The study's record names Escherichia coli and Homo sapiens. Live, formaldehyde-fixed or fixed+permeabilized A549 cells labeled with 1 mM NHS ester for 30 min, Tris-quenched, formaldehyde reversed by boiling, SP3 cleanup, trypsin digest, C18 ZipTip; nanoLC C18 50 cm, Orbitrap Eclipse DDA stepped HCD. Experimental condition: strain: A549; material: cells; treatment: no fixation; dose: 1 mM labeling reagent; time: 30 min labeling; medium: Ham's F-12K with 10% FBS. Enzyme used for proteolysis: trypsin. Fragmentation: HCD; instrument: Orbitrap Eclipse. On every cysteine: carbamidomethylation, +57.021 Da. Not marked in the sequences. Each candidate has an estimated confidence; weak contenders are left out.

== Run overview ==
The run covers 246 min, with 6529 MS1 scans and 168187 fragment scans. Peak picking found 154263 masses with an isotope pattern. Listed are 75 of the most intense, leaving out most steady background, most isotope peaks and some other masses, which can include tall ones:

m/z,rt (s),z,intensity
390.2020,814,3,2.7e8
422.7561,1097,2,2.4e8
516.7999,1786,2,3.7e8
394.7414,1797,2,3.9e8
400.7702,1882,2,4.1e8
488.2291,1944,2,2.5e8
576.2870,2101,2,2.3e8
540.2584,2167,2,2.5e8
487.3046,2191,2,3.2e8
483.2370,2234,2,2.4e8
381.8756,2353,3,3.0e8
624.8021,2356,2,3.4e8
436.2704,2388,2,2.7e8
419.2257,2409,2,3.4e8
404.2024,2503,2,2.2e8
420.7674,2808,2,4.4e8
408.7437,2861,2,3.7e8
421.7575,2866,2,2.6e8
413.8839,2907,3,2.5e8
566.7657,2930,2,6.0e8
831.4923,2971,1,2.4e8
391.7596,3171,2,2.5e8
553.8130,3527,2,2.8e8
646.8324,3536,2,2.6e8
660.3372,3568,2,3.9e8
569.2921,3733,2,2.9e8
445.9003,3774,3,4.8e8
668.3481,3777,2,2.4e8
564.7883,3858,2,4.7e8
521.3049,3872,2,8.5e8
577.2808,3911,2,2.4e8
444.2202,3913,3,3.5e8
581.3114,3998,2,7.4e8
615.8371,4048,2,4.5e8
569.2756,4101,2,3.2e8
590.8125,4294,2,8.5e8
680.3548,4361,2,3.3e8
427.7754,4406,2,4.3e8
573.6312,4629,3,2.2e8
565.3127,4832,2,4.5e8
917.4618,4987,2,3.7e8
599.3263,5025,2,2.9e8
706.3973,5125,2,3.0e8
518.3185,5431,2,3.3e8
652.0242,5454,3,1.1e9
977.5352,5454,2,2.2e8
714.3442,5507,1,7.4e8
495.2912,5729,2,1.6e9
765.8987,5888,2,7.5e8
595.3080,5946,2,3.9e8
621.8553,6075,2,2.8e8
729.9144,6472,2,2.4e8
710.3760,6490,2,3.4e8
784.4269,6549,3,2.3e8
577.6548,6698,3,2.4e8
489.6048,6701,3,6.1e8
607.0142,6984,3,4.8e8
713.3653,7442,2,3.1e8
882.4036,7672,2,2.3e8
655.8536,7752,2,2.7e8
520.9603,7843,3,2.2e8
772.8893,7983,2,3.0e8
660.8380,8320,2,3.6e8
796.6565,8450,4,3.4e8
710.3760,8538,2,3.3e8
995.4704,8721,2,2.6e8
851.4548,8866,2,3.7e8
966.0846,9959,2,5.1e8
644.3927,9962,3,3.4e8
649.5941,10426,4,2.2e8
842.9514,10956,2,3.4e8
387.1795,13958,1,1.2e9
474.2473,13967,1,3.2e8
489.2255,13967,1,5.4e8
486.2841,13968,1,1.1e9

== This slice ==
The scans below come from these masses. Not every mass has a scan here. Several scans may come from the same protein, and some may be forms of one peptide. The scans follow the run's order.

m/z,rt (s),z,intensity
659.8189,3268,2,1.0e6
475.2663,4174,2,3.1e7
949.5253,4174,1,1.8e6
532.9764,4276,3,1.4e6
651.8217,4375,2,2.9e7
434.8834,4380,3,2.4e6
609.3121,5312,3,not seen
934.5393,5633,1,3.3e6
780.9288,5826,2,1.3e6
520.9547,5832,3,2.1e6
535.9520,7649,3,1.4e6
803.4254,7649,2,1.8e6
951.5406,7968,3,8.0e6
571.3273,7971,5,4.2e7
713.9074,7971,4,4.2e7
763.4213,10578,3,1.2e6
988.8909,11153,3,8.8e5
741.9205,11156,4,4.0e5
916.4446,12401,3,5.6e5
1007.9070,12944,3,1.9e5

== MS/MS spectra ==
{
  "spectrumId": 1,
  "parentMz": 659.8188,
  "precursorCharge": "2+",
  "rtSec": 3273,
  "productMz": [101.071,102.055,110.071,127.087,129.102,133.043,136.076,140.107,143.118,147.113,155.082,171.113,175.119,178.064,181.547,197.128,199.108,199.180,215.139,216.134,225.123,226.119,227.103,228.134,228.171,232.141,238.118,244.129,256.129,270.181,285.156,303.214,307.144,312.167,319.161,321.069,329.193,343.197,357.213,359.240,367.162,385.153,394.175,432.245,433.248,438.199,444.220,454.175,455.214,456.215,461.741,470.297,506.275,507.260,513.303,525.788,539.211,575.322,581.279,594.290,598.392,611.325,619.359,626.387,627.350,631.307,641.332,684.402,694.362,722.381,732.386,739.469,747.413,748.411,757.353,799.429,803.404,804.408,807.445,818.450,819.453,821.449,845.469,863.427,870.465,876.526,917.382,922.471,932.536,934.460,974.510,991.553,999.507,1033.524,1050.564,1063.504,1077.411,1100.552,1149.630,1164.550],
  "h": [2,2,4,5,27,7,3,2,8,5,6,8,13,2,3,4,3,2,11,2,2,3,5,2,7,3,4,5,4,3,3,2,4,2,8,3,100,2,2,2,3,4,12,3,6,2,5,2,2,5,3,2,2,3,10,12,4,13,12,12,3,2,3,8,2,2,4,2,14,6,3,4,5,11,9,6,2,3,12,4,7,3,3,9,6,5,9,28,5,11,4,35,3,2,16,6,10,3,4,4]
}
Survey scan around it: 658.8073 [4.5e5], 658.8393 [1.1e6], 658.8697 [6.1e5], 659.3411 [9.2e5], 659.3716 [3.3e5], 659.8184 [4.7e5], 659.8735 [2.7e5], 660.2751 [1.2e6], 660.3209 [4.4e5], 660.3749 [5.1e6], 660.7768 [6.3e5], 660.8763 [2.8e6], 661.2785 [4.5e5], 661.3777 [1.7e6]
Peaks accounted for: y1 = 175.119 | y2 = 359.240 | y3 = 506.275 | y4 = 619.359 | y6 = 863.427 | y7 = 934.460 | y8 = 1063.504 | y9 = 1164.550 | y10^2+ = 631.307 | b2 = 155.082 | b3 = 256.129 | y5-64 = 684.402 | y6-64 = 799.429 | y7-64 = 870.465 | y8-64 = 999.507 | y9-64 = 1100.552 | b3-18 = 238.118 | b4-18 = 367.162 | b5-18 = 438.199 | a2 = 127.087 | a3 = 228.134 | Imm-E = 102.055
Leading candidate: GPTEADELM(ox)K(prop)R, probability 40%

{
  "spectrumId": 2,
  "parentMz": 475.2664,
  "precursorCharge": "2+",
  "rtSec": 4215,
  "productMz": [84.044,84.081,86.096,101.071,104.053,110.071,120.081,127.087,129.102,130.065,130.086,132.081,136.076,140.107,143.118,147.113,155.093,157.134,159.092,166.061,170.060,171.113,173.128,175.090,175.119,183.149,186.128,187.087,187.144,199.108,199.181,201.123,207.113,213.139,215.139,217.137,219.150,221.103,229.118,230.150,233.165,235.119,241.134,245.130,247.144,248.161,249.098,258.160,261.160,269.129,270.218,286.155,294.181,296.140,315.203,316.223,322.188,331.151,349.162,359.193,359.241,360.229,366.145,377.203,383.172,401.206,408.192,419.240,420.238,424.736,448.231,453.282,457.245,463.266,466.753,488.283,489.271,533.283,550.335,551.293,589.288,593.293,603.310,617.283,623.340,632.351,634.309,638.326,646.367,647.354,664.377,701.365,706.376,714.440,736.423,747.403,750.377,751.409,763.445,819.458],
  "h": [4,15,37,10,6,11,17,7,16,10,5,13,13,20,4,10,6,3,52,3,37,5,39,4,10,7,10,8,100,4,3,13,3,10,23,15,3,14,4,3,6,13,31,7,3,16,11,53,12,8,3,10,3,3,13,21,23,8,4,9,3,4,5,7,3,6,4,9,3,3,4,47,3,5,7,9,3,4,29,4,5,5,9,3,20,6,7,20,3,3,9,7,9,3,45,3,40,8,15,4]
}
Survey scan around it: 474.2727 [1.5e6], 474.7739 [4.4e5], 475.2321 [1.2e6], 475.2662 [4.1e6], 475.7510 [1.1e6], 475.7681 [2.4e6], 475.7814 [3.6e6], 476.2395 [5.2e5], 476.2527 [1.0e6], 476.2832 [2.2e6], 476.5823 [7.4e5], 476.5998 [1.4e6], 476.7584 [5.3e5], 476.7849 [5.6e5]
Peaks accounted for: y2 = 316.223 | y3 = 453.282 | y4 = 550.335 | y5 = 664.377 | y6 = 763.445 | b2 = 286.155 | b5 = 634.309 | y5-17 = 647.354 | b3-17 = 383.172 | b5-17 = 617.283 | b6-17^2+ = 401.206 | a2 = 258.160 | precursor-17^2+ = 466.753 | int. NPH = 349.162 | int. PHK(prop) = 419.240 | int. VNPH = 448.231 | int. NPHK(prop) = 533.283 | Imm-L/I = 86.096 | Imm-H = 110.071 | Imm-W = 159.092
Leading candidate: WVNPHK(prop)L, probability 90%

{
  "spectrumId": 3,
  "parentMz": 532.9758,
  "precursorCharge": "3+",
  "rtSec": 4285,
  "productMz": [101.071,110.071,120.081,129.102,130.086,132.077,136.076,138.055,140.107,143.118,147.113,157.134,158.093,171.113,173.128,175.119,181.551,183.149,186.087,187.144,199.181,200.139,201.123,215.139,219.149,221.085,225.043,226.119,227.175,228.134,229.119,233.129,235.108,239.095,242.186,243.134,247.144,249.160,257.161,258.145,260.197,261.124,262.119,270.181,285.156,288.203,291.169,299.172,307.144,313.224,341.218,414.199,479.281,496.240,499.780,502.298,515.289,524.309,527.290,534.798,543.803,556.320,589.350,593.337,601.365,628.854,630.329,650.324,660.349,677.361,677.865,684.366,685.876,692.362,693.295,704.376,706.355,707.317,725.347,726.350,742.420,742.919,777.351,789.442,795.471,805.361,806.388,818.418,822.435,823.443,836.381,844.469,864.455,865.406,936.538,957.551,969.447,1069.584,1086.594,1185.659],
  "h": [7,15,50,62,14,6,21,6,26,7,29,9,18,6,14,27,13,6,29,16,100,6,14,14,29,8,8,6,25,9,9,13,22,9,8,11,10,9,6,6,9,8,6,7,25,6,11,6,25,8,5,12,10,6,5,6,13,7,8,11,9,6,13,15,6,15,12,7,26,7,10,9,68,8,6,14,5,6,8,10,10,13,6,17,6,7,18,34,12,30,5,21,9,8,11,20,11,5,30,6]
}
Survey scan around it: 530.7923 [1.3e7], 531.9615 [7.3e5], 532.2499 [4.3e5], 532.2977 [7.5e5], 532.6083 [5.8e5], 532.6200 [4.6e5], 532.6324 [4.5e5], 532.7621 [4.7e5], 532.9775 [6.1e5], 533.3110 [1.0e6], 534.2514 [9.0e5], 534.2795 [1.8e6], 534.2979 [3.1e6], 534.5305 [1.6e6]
Peaks accounted for: y1 = 147.113 | y2 = 307.144 | y5 = 660.349 | y6 = 844.469 | y7 = 957.551 | y7^2+ = 479.281 | y8 = 1086.594 | y8^2+ = 543.803 | y9 = 1185.659 | y9^2+ = 593.337 | y10^2+ = 628.854 | y11^2+ = 685.876 | y12^2+ = 742.420 | b2 = 227.175 | b3 = 341.218 | y1-18 = 129.102 | y1-17 = 130.086 | y8-18^2+ = 534.798 | y11-17^2+ = 677.361 | a2 = 199.181 | a3 = 313.224 | int. NAV = 285.156 | int. INA = 299.172 | int. NAVE = 414.199 | Imm-Q = 101.071 | y11-17^2+ iso1 = 677.865 | y12^2+ iso1 = 742.919
Leading candidate: LINAVELK(prop)KPQCK, probability 90%

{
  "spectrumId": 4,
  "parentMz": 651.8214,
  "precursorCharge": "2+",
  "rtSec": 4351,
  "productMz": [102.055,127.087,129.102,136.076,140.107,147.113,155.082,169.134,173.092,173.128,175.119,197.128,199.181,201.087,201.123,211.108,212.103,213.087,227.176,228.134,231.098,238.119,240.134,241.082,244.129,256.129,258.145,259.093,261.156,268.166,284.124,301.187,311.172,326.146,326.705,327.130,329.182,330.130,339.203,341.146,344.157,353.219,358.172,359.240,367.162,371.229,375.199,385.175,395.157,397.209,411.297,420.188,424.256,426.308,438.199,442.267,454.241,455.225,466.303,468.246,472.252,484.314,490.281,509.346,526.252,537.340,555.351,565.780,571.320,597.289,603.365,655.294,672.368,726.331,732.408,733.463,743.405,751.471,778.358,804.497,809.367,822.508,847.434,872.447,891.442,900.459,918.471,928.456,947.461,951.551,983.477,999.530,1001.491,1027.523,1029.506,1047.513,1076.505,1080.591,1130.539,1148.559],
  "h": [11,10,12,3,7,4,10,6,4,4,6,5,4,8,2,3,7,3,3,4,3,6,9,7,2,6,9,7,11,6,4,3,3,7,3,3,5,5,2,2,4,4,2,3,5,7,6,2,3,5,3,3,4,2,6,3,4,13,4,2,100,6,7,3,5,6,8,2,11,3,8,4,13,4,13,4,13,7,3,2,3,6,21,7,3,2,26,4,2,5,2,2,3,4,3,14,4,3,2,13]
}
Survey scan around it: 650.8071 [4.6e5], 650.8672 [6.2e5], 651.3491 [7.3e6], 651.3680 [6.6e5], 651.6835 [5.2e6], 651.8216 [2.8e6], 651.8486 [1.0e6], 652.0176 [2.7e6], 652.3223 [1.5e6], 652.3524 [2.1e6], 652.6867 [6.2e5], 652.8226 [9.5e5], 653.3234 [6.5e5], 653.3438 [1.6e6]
Peaks accounted for: y1 = 175.119 | y2 = 359.240 | y3 = 490.281 | y4 = 603.365 | y5 = 732.408 | y6 = 847.434 | y7 = 918.471 | y8 = 1047.513 | y9 = 1148.559 | b2 = 155.082 | b3 = 256.129 | b4 = 385.175 | y7-18 = 900.459 | y8-18 = 1029.506 | y9-18^2+ = 565.780 | b3-18 = 238.119 | b4-18 = 367.162 | b5-18 = 438.199 | a2 = 127.087 | a3 = 228.134 | Imm-E = 102.055
Leading candidate: GPTEADELMK(prop)R, probability 90%

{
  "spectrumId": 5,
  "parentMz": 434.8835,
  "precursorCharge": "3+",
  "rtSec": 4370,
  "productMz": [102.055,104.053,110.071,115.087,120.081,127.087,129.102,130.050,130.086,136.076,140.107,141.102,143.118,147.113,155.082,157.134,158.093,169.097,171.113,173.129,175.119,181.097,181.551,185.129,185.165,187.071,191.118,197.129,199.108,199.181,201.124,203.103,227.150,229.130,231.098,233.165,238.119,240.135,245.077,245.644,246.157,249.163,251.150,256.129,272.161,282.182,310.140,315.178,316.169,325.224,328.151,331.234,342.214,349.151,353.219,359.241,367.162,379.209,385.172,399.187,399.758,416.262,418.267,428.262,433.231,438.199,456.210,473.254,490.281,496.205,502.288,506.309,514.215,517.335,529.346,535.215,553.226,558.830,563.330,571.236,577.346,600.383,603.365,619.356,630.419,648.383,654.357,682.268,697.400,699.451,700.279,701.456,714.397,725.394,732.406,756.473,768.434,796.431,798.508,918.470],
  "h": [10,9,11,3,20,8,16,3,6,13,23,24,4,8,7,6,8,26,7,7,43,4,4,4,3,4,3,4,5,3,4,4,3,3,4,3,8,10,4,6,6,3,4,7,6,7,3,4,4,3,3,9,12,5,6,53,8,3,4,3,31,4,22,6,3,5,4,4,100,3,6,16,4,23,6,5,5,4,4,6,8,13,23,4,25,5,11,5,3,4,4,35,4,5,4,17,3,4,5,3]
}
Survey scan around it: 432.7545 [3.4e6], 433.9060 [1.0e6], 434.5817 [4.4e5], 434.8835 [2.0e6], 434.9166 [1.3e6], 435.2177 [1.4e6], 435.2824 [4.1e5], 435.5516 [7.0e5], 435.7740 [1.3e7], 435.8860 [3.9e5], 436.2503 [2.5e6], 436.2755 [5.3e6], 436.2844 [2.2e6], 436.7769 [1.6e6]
The same neutral mass as scan 4, in a different charge state and at about the same time. Shared peaks include scan 4's b3, b4, y1, y2, y3, y4, y5 and y7.
Peaks accounted for: y1 = 175.119 | y2 = 359.241 | y3 = 490.281 | y3^2+ = 245.644 | y4 = 603.365 | y5 = 732.406 | y7 = 918.470 | b2 = 155.082 | b3 = 256.129 | b4 = 385.172 | b5 = 456.210 | b6 = 571.236 | b7 = 700.279 | y1-17 = 158.093 | y2-17 = 342.214 | y3-17 = 473.254 | y5-18 = 714.397 | b3-18 = 238.119 | b4-18 = 367.162 | b5-18 = 438.199 | b6-18 = 553.226 | b7-18 = 682.268 | a2 = 127.087 | int. PTE-18 = 310.140 | int. PTE = 328.151 | int. PTEA = 399.187 | int. PTEAD = 514.215 | Imm-E = 102.055 | Imm-M = 104.053
Leading candidate: GPTEADELMK(prop)R, probability 90%

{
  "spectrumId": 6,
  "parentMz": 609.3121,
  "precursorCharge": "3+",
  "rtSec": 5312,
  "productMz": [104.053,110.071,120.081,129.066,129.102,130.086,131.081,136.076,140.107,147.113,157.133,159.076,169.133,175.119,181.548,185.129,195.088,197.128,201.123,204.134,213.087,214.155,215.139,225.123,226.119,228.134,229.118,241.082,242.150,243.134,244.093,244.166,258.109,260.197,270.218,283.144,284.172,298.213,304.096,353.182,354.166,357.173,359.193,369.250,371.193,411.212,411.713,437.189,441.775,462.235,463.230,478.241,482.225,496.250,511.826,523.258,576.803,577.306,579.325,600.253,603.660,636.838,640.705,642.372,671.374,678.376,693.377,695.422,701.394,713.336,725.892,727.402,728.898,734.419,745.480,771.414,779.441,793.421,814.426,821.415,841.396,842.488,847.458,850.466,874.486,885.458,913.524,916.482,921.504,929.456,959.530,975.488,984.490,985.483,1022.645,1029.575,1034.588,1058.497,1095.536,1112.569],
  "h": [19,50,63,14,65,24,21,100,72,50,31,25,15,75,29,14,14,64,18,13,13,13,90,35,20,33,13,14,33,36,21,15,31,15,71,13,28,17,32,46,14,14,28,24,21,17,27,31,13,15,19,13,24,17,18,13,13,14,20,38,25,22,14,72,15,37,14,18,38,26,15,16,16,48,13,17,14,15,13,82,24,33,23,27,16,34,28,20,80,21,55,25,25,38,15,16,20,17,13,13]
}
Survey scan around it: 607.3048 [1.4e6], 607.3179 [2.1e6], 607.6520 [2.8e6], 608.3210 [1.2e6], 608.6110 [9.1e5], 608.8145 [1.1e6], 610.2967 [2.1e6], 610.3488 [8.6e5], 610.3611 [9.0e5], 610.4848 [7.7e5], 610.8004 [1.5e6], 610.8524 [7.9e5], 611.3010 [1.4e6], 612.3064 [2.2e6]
Peaks accounted for: y1 = 175.119 | y4 = 642.372 | y5 = 771.414 | y6 = 885.458 | b2 = 195.088 | b4 = 437.189 | b5 = 600.253 | b6 = 713.336 | b6^2+ = 357.173 | b7 = 841.396 | Imm-H = 110.071 | Imm-Y = 136.076
Leading candidate: HGNQYIQVNEPWK(prop)R at M+1, probability 90%

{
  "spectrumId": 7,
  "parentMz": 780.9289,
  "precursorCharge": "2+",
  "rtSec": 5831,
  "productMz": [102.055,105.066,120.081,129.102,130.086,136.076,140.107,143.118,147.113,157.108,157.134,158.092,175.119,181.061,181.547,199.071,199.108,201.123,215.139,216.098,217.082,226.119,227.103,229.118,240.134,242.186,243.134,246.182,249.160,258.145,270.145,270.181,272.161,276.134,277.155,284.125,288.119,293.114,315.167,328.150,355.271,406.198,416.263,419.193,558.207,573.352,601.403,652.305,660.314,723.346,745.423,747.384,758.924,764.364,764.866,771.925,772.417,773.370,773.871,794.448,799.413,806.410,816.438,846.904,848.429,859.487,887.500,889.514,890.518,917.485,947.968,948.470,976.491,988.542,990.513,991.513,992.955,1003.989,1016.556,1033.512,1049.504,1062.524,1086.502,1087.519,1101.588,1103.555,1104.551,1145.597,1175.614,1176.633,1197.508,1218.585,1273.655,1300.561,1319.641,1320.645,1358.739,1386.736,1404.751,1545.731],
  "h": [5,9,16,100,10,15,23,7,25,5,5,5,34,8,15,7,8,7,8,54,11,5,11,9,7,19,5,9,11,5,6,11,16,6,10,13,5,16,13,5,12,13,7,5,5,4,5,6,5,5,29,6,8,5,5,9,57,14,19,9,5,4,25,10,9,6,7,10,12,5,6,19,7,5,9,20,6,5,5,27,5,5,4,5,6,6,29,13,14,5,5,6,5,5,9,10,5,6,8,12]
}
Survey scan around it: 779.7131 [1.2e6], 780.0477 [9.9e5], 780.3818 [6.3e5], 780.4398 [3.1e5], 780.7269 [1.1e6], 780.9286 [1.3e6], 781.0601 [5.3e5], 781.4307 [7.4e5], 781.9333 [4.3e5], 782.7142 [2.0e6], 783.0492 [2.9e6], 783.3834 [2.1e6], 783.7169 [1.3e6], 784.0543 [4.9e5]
Peaks accounted for: y1 = 175.119 | y3 = 416.263 | y6 = 745.423 | y9 = 1101.588 | y12 = 1404.751 | b5 = 573.352 | b7 = 816.438 | b8 = 917.485 | b9 = 1016.556 | b10 = 1145.597 | b11 = 1273.655 | b12 = 1386.736 | y1-18 = 157.108 | y1-17 = 158.092 | b7-17 = 799.413 | a12 = 1358.739 | precursor-18^2+ = 771.925 | precursor-17^2+ = 772.417 | Imm-E = 102.055 | Imm-F = 120.081
Leading candidate: RGFVLQDTVEQLR, probability 99%
Likely co-fragmented peptide: GLSEAAGQTAQMLER (2+), giving b3 = 258.145 | y6 = 747.384 | y7 = 848.429 | y8 = 976.491 | y9 = 1033.512 | y10 = 1104.551

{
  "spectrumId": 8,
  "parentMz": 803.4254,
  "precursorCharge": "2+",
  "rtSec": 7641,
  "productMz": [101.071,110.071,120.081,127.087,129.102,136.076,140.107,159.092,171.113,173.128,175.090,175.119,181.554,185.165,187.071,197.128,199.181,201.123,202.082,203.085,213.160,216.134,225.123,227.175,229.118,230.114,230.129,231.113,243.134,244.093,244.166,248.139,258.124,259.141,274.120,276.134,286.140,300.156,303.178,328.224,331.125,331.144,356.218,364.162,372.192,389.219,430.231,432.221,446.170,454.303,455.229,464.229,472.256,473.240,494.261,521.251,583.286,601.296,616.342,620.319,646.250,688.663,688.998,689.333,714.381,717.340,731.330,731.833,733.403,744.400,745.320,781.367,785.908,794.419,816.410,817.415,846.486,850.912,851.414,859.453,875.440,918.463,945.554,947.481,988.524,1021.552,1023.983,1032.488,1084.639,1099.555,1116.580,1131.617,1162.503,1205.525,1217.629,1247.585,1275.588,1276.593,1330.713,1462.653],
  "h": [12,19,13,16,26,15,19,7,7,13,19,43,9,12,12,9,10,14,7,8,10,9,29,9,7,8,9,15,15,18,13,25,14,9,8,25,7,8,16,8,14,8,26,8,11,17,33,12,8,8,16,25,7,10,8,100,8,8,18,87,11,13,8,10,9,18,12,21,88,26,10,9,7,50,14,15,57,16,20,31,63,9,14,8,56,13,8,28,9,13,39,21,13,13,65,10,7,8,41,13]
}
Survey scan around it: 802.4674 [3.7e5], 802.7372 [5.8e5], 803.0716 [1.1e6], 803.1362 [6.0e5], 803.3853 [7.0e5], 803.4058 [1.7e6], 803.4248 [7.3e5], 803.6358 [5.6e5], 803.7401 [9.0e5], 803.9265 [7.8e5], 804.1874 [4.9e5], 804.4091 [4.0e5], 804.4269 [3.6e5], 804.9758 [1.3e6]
Peaks accounted for: y1 = 175.119 | y2 = 303.178 | y3 = 432.221 | y4 = 616.342 | y5 = 744.400 | y6 = 875.440 | y7 = 988.524 | y8 = 1116.580 | y9 = 1217.629 | y10 = 1330.713 | b2 = 276.134 | b3 = 389.219 | y8-17 = 1099.555 | b2-18 = 258.124 | b3-17 = 372.192 | b4-18 = 472.256 | b4-17 = 473.240 | b5-17 = 601.296 | b6-17 = 714.381 | a1 = 101.071 | a2 = 248.139 | precursor-18^2+ = 794.419 | Imm-F = 120.081
Leading candidate: QFLTQLMQK(prop)EQR, probability 90%

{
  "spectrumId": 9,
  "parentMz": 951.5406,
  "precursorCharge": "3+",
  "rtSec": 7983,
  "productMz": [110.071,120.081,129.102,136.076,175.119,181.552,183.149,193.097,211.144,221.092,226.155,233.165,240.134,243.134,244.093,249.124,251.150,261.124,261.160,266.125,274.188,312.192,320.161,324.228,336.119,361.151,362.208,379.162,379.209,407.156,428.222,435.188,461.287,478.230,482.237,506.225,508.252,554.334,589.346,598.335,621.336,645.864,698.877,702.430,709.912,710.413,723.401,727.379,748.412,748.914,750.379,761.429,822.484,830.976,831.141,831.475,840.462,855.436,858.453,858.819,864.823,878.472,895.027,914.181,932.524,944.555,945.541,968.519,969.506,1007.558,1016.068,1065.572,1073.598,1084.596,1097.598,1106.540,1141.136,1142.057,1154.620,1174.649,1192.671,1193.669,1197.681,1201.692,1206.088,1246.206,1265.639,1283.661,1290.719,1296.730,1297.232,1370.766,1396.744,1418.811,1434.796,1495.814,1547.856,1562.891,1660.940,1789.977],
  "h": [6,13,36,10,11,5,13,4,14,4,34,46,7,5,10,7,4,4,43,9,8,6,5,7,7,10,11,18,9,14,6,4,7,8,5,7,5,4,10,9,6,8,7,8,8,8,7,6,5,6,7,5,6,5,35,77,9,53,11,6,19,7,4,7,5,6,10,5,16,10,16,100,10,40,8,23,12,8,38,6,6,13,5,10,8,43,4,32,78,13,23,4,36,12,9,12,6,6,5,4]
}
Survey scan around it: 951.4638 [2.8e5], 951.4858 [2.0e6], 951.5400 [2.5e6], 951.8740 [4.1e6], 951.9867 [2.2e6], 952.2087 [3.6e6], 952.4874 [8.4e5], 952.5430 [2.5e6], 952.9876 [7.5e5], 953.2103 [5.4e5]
Peaks accounted for: y1 = 175.119 | y4 = 482.237 | y7 = 855.436 | y7^2+ = 428.222 | y8 = 968.519 | y9 = 1065.572 | y10 = 1193.669 | y11 = 1290.719 | y11^2+ = 645.864 | y12 = 1418.811 | y12^2+ = 709.912 | y13 = 1547.856 | y14 = 1660.940 | y14^2+ = 830.976 | y15 = 1789.977 | y17^2+ = 1016.068 | y18^2+ = 1084.596 | y19^2+ = 1141.136 | y20^2+ = 1197.681 | y21^2+ = 1246.206 | y21^3+ = 831.141 | y22^2+ = 1296.730 | y22^3+ = 864.823 | b2 = 261.160 | b3 = 362.208 | b7 = 822.484 | b10 = 1192.671 | b12 = 1434.796 | b13 = 1562.891 | y17-17^2+ = 1007.558 | b5-18 = 554.334 | a2 = 233.165 | precursor-18^3+ = 945.541 | int. PL-28 = 183.149 | int. YG-28 = 193.097 | int. PL = 211.144 | int. YG = 221.092 | int. KP = 226.155 | int. IE = 243.134 | int. FT = 249.124 | int. LH = 251.150 | int. PY = 261.124 | int. HQ = 266.125 | int. TPL = 312.192 | int. PLL = 324.228 | int. LHQ = 379.209 | int. PLLH = 461.287 | int. HQIE = 508.252 | int. PLLHQ = 589.346 | int. PLLHQI = 702.430 | Imm-H = 110.071 | Imm-F = 120.081 | Imm-Y = 136.076 | y12^2+ iso1 = 710.413 | y21^3+ iso1 = 831.475 | y22^2+ iso1 = 1297.232
Leading candidate: IFTPLLHQIELEKPKPIPYIYGSR, probability 99%
Likely co-fragmented peptide: ADGYVLEGKELEFYLR (2+), giving b3 = 244.093 | b4 = 407.156 | b5 = 506.225 | y4 = 598.335 | y5 = 727.379 | y6 = 840.462 | y7 = 969.506 | y8 = 1097.598 | y9 = 1154.620 | y10 = 1283.661 | y11 = 1396.744 | y12 = 1495.814

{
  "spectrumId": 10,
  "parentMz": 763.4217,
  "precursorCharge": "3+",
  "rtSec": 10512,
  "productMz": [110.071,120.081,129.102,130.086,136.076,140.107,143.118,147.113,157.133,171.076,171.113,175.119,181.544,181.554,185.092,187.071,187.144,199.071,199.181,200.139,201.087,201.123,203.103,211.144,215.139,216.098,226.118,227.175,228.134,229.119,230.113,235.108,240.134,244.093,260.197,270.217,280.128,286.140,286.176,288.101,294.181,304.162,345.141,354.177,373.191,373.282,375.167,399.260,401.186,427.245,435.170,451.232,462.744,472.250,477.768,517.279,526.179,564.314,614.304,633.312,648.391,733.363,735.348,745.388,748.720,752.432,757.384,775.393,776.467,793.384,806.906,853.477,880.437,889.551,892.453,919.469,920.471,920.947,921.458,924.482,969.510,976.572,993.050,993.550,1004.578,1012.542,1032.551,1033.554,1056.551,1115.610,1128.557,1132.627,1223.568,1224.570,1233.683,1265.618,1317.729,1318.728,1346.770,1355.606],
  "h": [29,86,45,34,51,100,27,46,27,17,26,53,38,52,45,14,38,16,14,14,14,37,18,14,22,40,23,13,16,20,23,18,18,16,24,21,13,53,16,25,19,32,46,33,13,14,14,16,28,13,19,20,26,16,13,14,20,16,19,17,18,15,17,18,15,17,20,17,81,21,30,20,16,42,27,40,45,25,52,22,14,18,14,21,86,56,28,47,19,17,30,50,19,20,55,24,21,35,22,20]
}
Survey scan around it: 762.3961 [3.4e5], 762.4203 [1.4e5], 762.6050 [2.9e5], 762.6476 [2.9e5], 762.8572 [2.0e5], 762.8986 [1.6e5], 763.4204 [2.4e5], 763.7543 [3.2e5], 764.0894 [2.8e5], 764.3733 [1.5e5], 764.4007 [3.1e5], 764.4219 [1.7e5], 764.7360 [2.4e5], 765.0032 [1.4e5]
Peaks accounted for: y1 = 147.113 | y2 = 260.197 | y3 = 373.282 | y3^2+ = 187.144 | y6 = 776.467 | y7 = 889.551 | y8 = 1004.578 | y9 = 1132.627 | y10 = 1233.683 | y11 = 1346.770 | y16^2+ = 993.050 | b2 = 203.103 | y1-18 = 129.102 | y1-17 = 130.086 | y9-17 = 1115.610 | b2-18 = 185.092 | b3-18 = 286.140 | b8-18 = 924.482 | b8-18^2+ = 462.744 | int. TQD = 345.141 | int. PQQ = 354.177 | int. TK(prop)I = 399.260 | int. IFQQ = 517.279 | int. PQQTK(prop)I = 752.432 | Imm-F = 120.081 | y16^2+ iso1 = 993.550
Leading candidate: TTTPQQTK(prop)ITQDIFQQLLK, probability 85%

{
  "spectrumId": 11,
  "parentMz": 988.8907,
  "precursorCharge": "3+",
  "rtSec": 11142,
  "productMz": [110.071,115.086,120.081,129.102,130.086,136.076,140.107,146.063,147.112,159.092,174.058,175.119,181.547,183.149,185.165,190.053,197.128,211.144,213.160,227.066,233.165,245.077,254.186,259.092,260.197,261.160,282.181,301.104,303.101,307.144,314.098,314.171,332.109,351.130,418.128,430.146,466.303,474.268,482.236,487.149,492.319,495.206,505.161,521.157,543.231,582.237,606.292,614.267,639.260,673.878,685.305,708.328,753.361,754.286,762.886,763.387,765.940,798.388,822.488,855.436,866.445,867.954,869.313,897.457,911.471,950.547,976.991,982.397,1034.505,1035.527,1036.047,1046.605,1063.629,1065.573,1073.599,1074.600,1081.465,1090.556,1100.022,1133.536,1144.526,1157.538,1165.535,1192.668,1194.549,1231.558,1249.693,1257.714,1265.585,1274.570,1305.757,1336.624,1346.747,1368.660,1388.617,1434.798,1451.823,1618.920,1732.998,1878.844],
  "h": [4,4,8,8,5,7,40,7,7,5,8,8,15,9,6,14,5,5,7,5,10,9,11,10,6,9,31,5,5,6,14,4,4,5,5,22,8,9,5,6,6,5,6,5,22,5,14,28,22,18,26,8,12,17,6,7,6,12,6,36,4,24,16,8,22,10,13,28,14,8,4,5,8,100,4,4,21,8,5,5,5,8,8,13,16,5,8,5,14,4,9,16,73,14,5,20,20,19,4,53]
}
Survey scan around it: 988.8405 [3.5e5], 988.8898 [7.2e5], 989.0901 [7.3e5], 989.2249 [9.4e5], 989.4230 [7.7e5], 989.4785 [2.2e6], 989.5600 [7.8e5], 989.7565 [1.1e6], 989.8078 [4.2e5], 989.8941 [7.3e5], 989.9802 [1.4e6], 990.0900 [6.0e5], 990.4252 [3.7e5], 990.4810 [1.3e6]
Compared with scan 9, the neutral mass is about 112.05 Da heavier. Shared peaks include scan 9's b2, b7, b10, b12, y1, y4, y7 and y9. Shifted by that mass, divided by the ion's charge: that scan's y12^2+ to 765.940.
Peaks accounted for: y1 = 175.119 | y4 = 482.236 | y7 = 855.436 | y9 = 1065.573 | y10 = 1249.693 | y11 = 1346.747 | y11^2+ = 673.878 | y12^2+ = 765.940 | b2 = 261.160 | b7 = 822.488 | b8 = 950.547 | b9 = 1063.629 | b10 = 1192.668 | b11 = 1305.757 | b12 = 1434.798 | b13 = 1618.920 | b9-17 = 1046.605 | a2 = 233.165 | int. K(prop)PK(prop) = 466.303 | int. PK(prop)PI = 492.319 | Imm-H = 110.071 | Imm-F = 120.081 | Imm-Y = 136.076
Leading candidate: IFTPLLHQIELEK(prop)PK(prop)PIPYIYGSR, probability 90%

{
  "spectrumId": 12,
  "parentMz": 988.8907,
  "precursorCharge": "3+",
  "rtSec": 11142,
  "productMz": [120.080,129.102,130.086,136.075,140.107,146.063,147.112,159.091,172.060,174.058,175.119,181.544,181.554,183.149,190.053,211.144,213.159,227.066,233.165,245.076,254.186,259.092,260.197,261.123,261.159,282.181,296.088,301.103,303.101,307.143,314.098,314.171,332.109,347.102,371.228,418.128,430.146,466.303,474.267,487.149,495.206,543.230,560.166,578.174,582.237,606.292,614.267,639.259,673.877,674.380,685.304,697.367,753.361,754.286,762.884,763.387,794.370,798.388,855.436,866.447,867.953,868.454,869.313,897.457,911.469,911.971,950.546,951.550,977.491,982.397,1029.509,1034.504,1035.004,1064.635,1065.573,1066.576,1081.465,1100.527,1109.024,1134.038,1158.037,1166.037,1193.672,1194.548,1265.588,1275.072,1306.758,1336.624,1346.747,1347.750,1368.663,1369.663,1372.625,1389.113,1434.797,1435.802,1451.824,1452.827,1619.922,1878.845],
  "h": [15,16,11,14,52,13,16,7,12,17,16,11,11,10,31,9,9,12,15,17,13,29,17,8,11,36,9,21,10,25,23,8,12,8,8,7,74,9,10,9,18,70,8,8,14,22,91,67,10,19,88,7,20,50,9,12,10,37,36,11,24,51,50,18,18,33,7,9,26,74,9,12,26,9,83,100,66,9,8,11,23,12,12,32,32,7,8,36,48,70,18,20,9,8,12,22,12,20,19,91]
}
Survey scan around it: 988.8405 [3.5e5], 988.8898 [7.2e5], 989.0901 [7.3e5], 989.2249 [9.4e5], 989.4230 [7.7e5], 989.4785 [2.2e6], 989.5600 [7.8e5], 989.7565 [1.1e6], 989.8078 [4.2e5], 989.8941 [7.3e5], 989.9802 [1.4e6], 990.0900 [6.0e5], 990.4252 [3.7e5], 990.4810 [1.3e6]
Peaks accounted for: y1 = 175.119 | y7 = 855.436 | y9 = 1065.573 | y11 = 1346.747 | y11^2+ = 673.877 | b2 = 261.159 | b8 = 950.546 | b12 = 1434.797 | a2 = 233.165 | Imm-F = 120.080 | Imm-Y = 136.075 | y9 iso1 = 1066.576 | y11 iso1 = 1347.750
Leading candidate: IFTPLLHQIELEK(prop)PK(prop)PIPYIYGSR, probability 40%

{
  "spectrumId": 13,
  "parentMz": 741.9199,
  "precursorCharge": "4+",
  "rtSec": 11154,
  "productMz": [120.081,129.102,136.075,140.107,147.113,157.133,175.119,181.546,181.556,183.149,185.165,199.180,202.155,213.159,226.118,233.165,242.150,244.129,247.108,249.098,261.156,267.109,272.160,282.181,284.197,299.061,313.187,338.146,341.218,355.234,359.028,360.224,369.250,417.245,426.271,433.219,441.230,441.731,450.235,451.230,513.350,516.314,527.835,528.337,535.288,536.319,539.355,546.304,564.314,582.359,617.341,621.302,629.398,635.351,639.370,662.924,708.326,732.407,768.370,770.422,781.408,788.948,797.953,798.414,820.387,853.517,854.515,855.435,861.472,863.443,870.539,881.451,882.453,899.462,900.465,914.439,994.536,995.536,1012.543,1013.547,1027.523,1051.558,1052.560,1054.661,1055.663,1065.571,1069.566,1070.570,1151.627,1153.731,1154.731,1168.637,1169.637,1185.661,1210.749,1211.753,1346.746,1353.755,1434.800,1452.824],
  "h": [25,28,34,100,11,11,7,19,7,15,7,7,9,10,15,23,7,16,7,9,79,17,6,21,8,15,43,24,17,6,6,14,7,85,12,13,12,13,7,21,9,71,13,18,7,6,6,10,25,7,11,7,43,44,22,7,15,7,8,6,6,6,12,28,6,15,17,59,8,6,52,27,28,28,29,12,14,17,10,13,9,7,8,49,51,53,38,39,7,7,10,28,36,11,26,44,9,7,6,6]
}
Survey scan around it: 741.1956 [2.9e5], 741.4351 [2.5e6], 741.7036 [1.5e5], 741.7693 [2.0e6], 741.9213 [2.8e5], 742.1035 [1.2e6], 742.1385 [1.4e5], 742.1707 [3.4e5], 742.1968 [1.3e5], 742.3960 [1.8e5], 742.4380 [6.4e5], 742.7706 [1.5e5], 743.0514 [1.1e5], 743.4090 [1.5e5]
Peaks accounted for: y1 = 175.119 | y7 = 855.435 | y9 = 1065.571 | y11 = 1346.746 | b2 = 261.156 | b12 = 1434.800 | a2 = 233.165 | Imm-F = 120.081 | Imm-Y = 136.075
Leading candidate: IFTPLLHQIELEK(prop)PK(prop)PIPYIYGSR, probability 40%

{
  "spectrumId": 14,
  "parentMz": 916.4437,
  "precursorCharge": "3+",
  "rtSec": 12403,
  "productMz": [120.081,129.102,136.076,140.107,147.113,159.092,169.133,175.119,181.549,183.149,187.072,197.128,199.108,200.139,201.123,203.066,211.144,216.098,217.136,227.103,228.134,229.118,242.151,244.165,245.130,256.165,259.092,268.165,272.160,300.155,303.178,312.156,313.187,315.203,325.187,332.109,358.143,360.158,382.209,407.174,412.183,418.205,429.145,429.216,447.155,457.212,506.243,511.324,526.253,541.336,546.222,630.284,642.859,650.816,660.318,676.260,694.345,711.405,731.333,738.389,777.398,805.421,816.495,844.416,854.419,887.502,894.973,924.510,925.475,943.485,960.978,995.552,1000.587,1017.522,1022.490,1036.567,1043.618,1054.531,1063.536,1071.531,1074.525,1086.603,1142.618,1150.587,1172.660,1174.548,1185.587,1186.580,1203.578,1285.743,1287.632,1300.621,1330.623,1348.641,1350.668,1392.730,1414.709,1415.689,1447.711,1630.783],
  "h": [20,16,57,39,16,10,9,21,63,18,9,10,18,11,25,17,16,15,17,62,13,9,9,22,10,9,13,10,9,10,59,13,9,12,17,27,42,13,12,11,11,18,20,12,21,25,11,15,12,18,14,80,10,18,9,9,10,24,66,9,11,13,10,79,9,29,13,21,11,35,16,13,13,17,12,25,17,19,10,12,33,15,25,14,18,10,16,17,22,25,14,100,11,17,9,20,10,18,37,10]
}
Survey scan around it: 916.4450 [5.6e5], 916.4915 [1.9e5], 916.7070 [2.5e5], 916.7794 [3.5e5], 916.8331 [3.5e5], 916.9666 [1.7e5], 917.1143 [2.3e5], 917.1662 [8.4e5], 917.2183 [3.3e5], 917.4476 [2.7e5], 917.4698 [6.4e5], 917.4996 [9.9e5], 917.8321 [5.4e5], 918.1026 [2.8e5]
Peaks accounted for: y1 = 175.119 | y2 = 303.178 | y3 = 418.205 | y5 = 630.284 | y6 = 731.333 | y7 = 844.416 | y8 = 943.485 | y9 = 1074.525 | y10 = 1203.578 | y11 = 1300.621 | y11^2+ = 650.816 | b4 = 407.174 | b5 = 506.243 | b7 = 777.398 | b9 = 1071.531 | b11 = 1185.587 | b12 = 1348.641 | b13 = 1447.711 | y8-18 = 925.475 | b12-18 = 1330.623 | int. PEM = 358.143 | int. EMV = 360.158 | int. VPEM = 457.212 | Imm-F = 120.081 | Imm-Y = 136.076
Leading candidate: AGMFVSK(prop)FFGGYVPEMVLTPDDQR, probability 90%

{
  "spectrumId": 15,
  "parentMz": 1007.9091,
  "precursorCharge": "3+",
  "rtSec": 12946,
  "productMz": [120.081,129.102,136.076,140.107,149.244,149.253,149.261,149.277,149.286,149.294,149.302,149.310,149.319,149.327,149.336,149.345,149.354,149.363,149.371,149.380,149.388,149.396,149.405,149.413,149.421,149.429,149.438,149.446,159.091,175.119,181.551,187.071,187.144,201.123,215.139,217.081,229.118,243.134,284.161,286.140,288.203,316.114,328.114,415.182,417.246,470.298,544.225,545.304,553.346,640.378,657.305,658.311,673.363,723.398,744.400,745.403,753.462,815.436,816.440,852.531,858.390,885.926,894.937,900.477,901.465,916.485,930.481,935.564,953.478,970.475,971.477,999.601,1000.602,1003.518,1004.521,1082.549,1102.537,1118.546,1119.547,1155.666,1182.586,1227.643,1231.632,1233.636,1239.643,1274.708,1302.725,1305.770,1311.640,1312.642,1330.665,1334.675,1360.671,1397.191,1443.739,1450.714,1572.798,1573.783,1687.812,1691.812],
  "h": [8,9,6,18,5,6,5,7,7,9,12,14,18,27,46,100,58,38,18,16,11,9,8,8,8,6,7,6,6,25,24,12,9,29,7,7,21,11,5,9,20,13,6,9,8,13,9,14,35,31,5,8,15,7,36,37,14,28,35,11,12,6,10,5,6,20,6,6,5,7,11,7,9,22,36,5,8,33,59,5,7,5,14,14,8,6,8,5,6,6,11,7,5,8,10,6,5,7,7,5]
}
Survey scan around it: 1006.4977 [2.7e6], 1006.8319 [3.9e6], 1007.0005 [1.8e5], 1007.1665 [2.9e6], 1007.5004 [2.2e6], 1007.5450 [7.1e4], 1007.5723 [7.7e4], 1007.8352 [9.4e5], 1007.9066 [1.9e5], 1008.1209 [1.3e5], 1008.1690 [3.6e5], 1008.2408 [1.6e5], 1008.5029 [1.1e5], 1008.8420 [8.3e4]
Peaks accounted for: y1 = 175.119 | y2 = 288.203 | y5 = 553.346 | y6 = 640.378 | y7 = 753.462 | y8 = 852.531 | y9 = 999.601 | b4 = 470.298 | b11 = 1305.770 | b23-17^2+ = 1274.708 | Imm-F = 120.081 | y9 iso1 = 1000.602
Leading candidate: KIEVPAQLK(prop)ELVSDLSSQFVISPPALR at M+1, probability 35% or K(prop)IEVPAQLKELVSDLSSQFVISPPALR at M+1, probability 5%
Too few site-determining ions to place the modification firmly.

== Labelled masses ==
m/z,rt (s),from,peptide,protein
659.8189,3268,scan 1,GPTEADELM(ox)K(prop)R (only a guess),"G6PD, if the peptide is right"
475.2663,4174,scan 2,WVNPHK(prop)L,G6PD
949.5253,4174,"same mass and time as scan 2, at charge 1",WVNPHK(prop)L,G6PD
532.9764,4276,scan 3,LINAVELK(prop)KPQCK,MARS1
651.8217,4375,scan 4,GPTEADELMK(prop)R,G6PD
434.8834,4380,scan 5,GPTEADELMK(prop)R,G6PD
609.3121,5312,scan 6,HGNQYIQVNEPWK(prop)R at M+1,MARS1
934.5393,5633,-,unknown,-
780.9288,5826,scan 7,RGFVLQDTVEQLR,MARS1
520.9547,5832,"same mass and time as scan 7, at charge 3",RGFVLQDTVEQLR,MARS1
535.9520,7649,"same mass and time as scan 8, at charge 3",QFLTQLMQK(prop)EQR,SF3A1
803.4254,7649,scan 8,QFLTQLMQK(prop)EQR,SF3A1
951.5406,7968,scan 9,IFTPLLHQIELEKPKPIPYIYGSR,G6PD
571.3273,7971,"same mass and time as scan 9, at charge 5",IFTPLLHQIELEKPKPIPYIYGSR,G6PD
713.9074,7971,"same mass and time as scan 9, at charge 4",IFTPLLHQIELEKPKPIPYIYGSR,G6PD
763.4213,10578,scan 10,TTTPQQTK(prop)ITQDIFQQLLK,MARS1
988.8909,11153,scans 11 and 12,IFTPLLHQIELEK(prop)PK(prop)PIPYIYGSR,G6PD
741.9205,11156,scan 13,IFTPLLHQIELEK(prop)PK(prop)PIPYIYGSR (only a guess),"G6PD, if the peptide is right"
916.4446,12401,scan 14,AGMFVSK(prop)FFGGYVPEMVLTPDDQR,MARS1
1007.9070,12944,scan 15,KIEVPAQLK(prop)ELVSDLSSQFVISPPALR at M+1 (only a guess),"AHCTF1, if the peptide is right"

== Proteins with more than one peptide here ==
- Scans 2, 4, 5, 9 and 11: 3 peptides of Glucose-6-phosphate 1-dehydrogenase (G6PD, P11413). These scans cover residues 464-498 and 509-515 of its 515 residues. Scans 1, 12 and 13 may belong here too.
- Scans 3, 6, 7, 10 and 14: 5 peptides of Methionine--tRNA ligase, cytoplasmic (MARS1, P56192). These scans cover residues 357-388, 424-436, 657-680 and 714-727 of its 900 residues.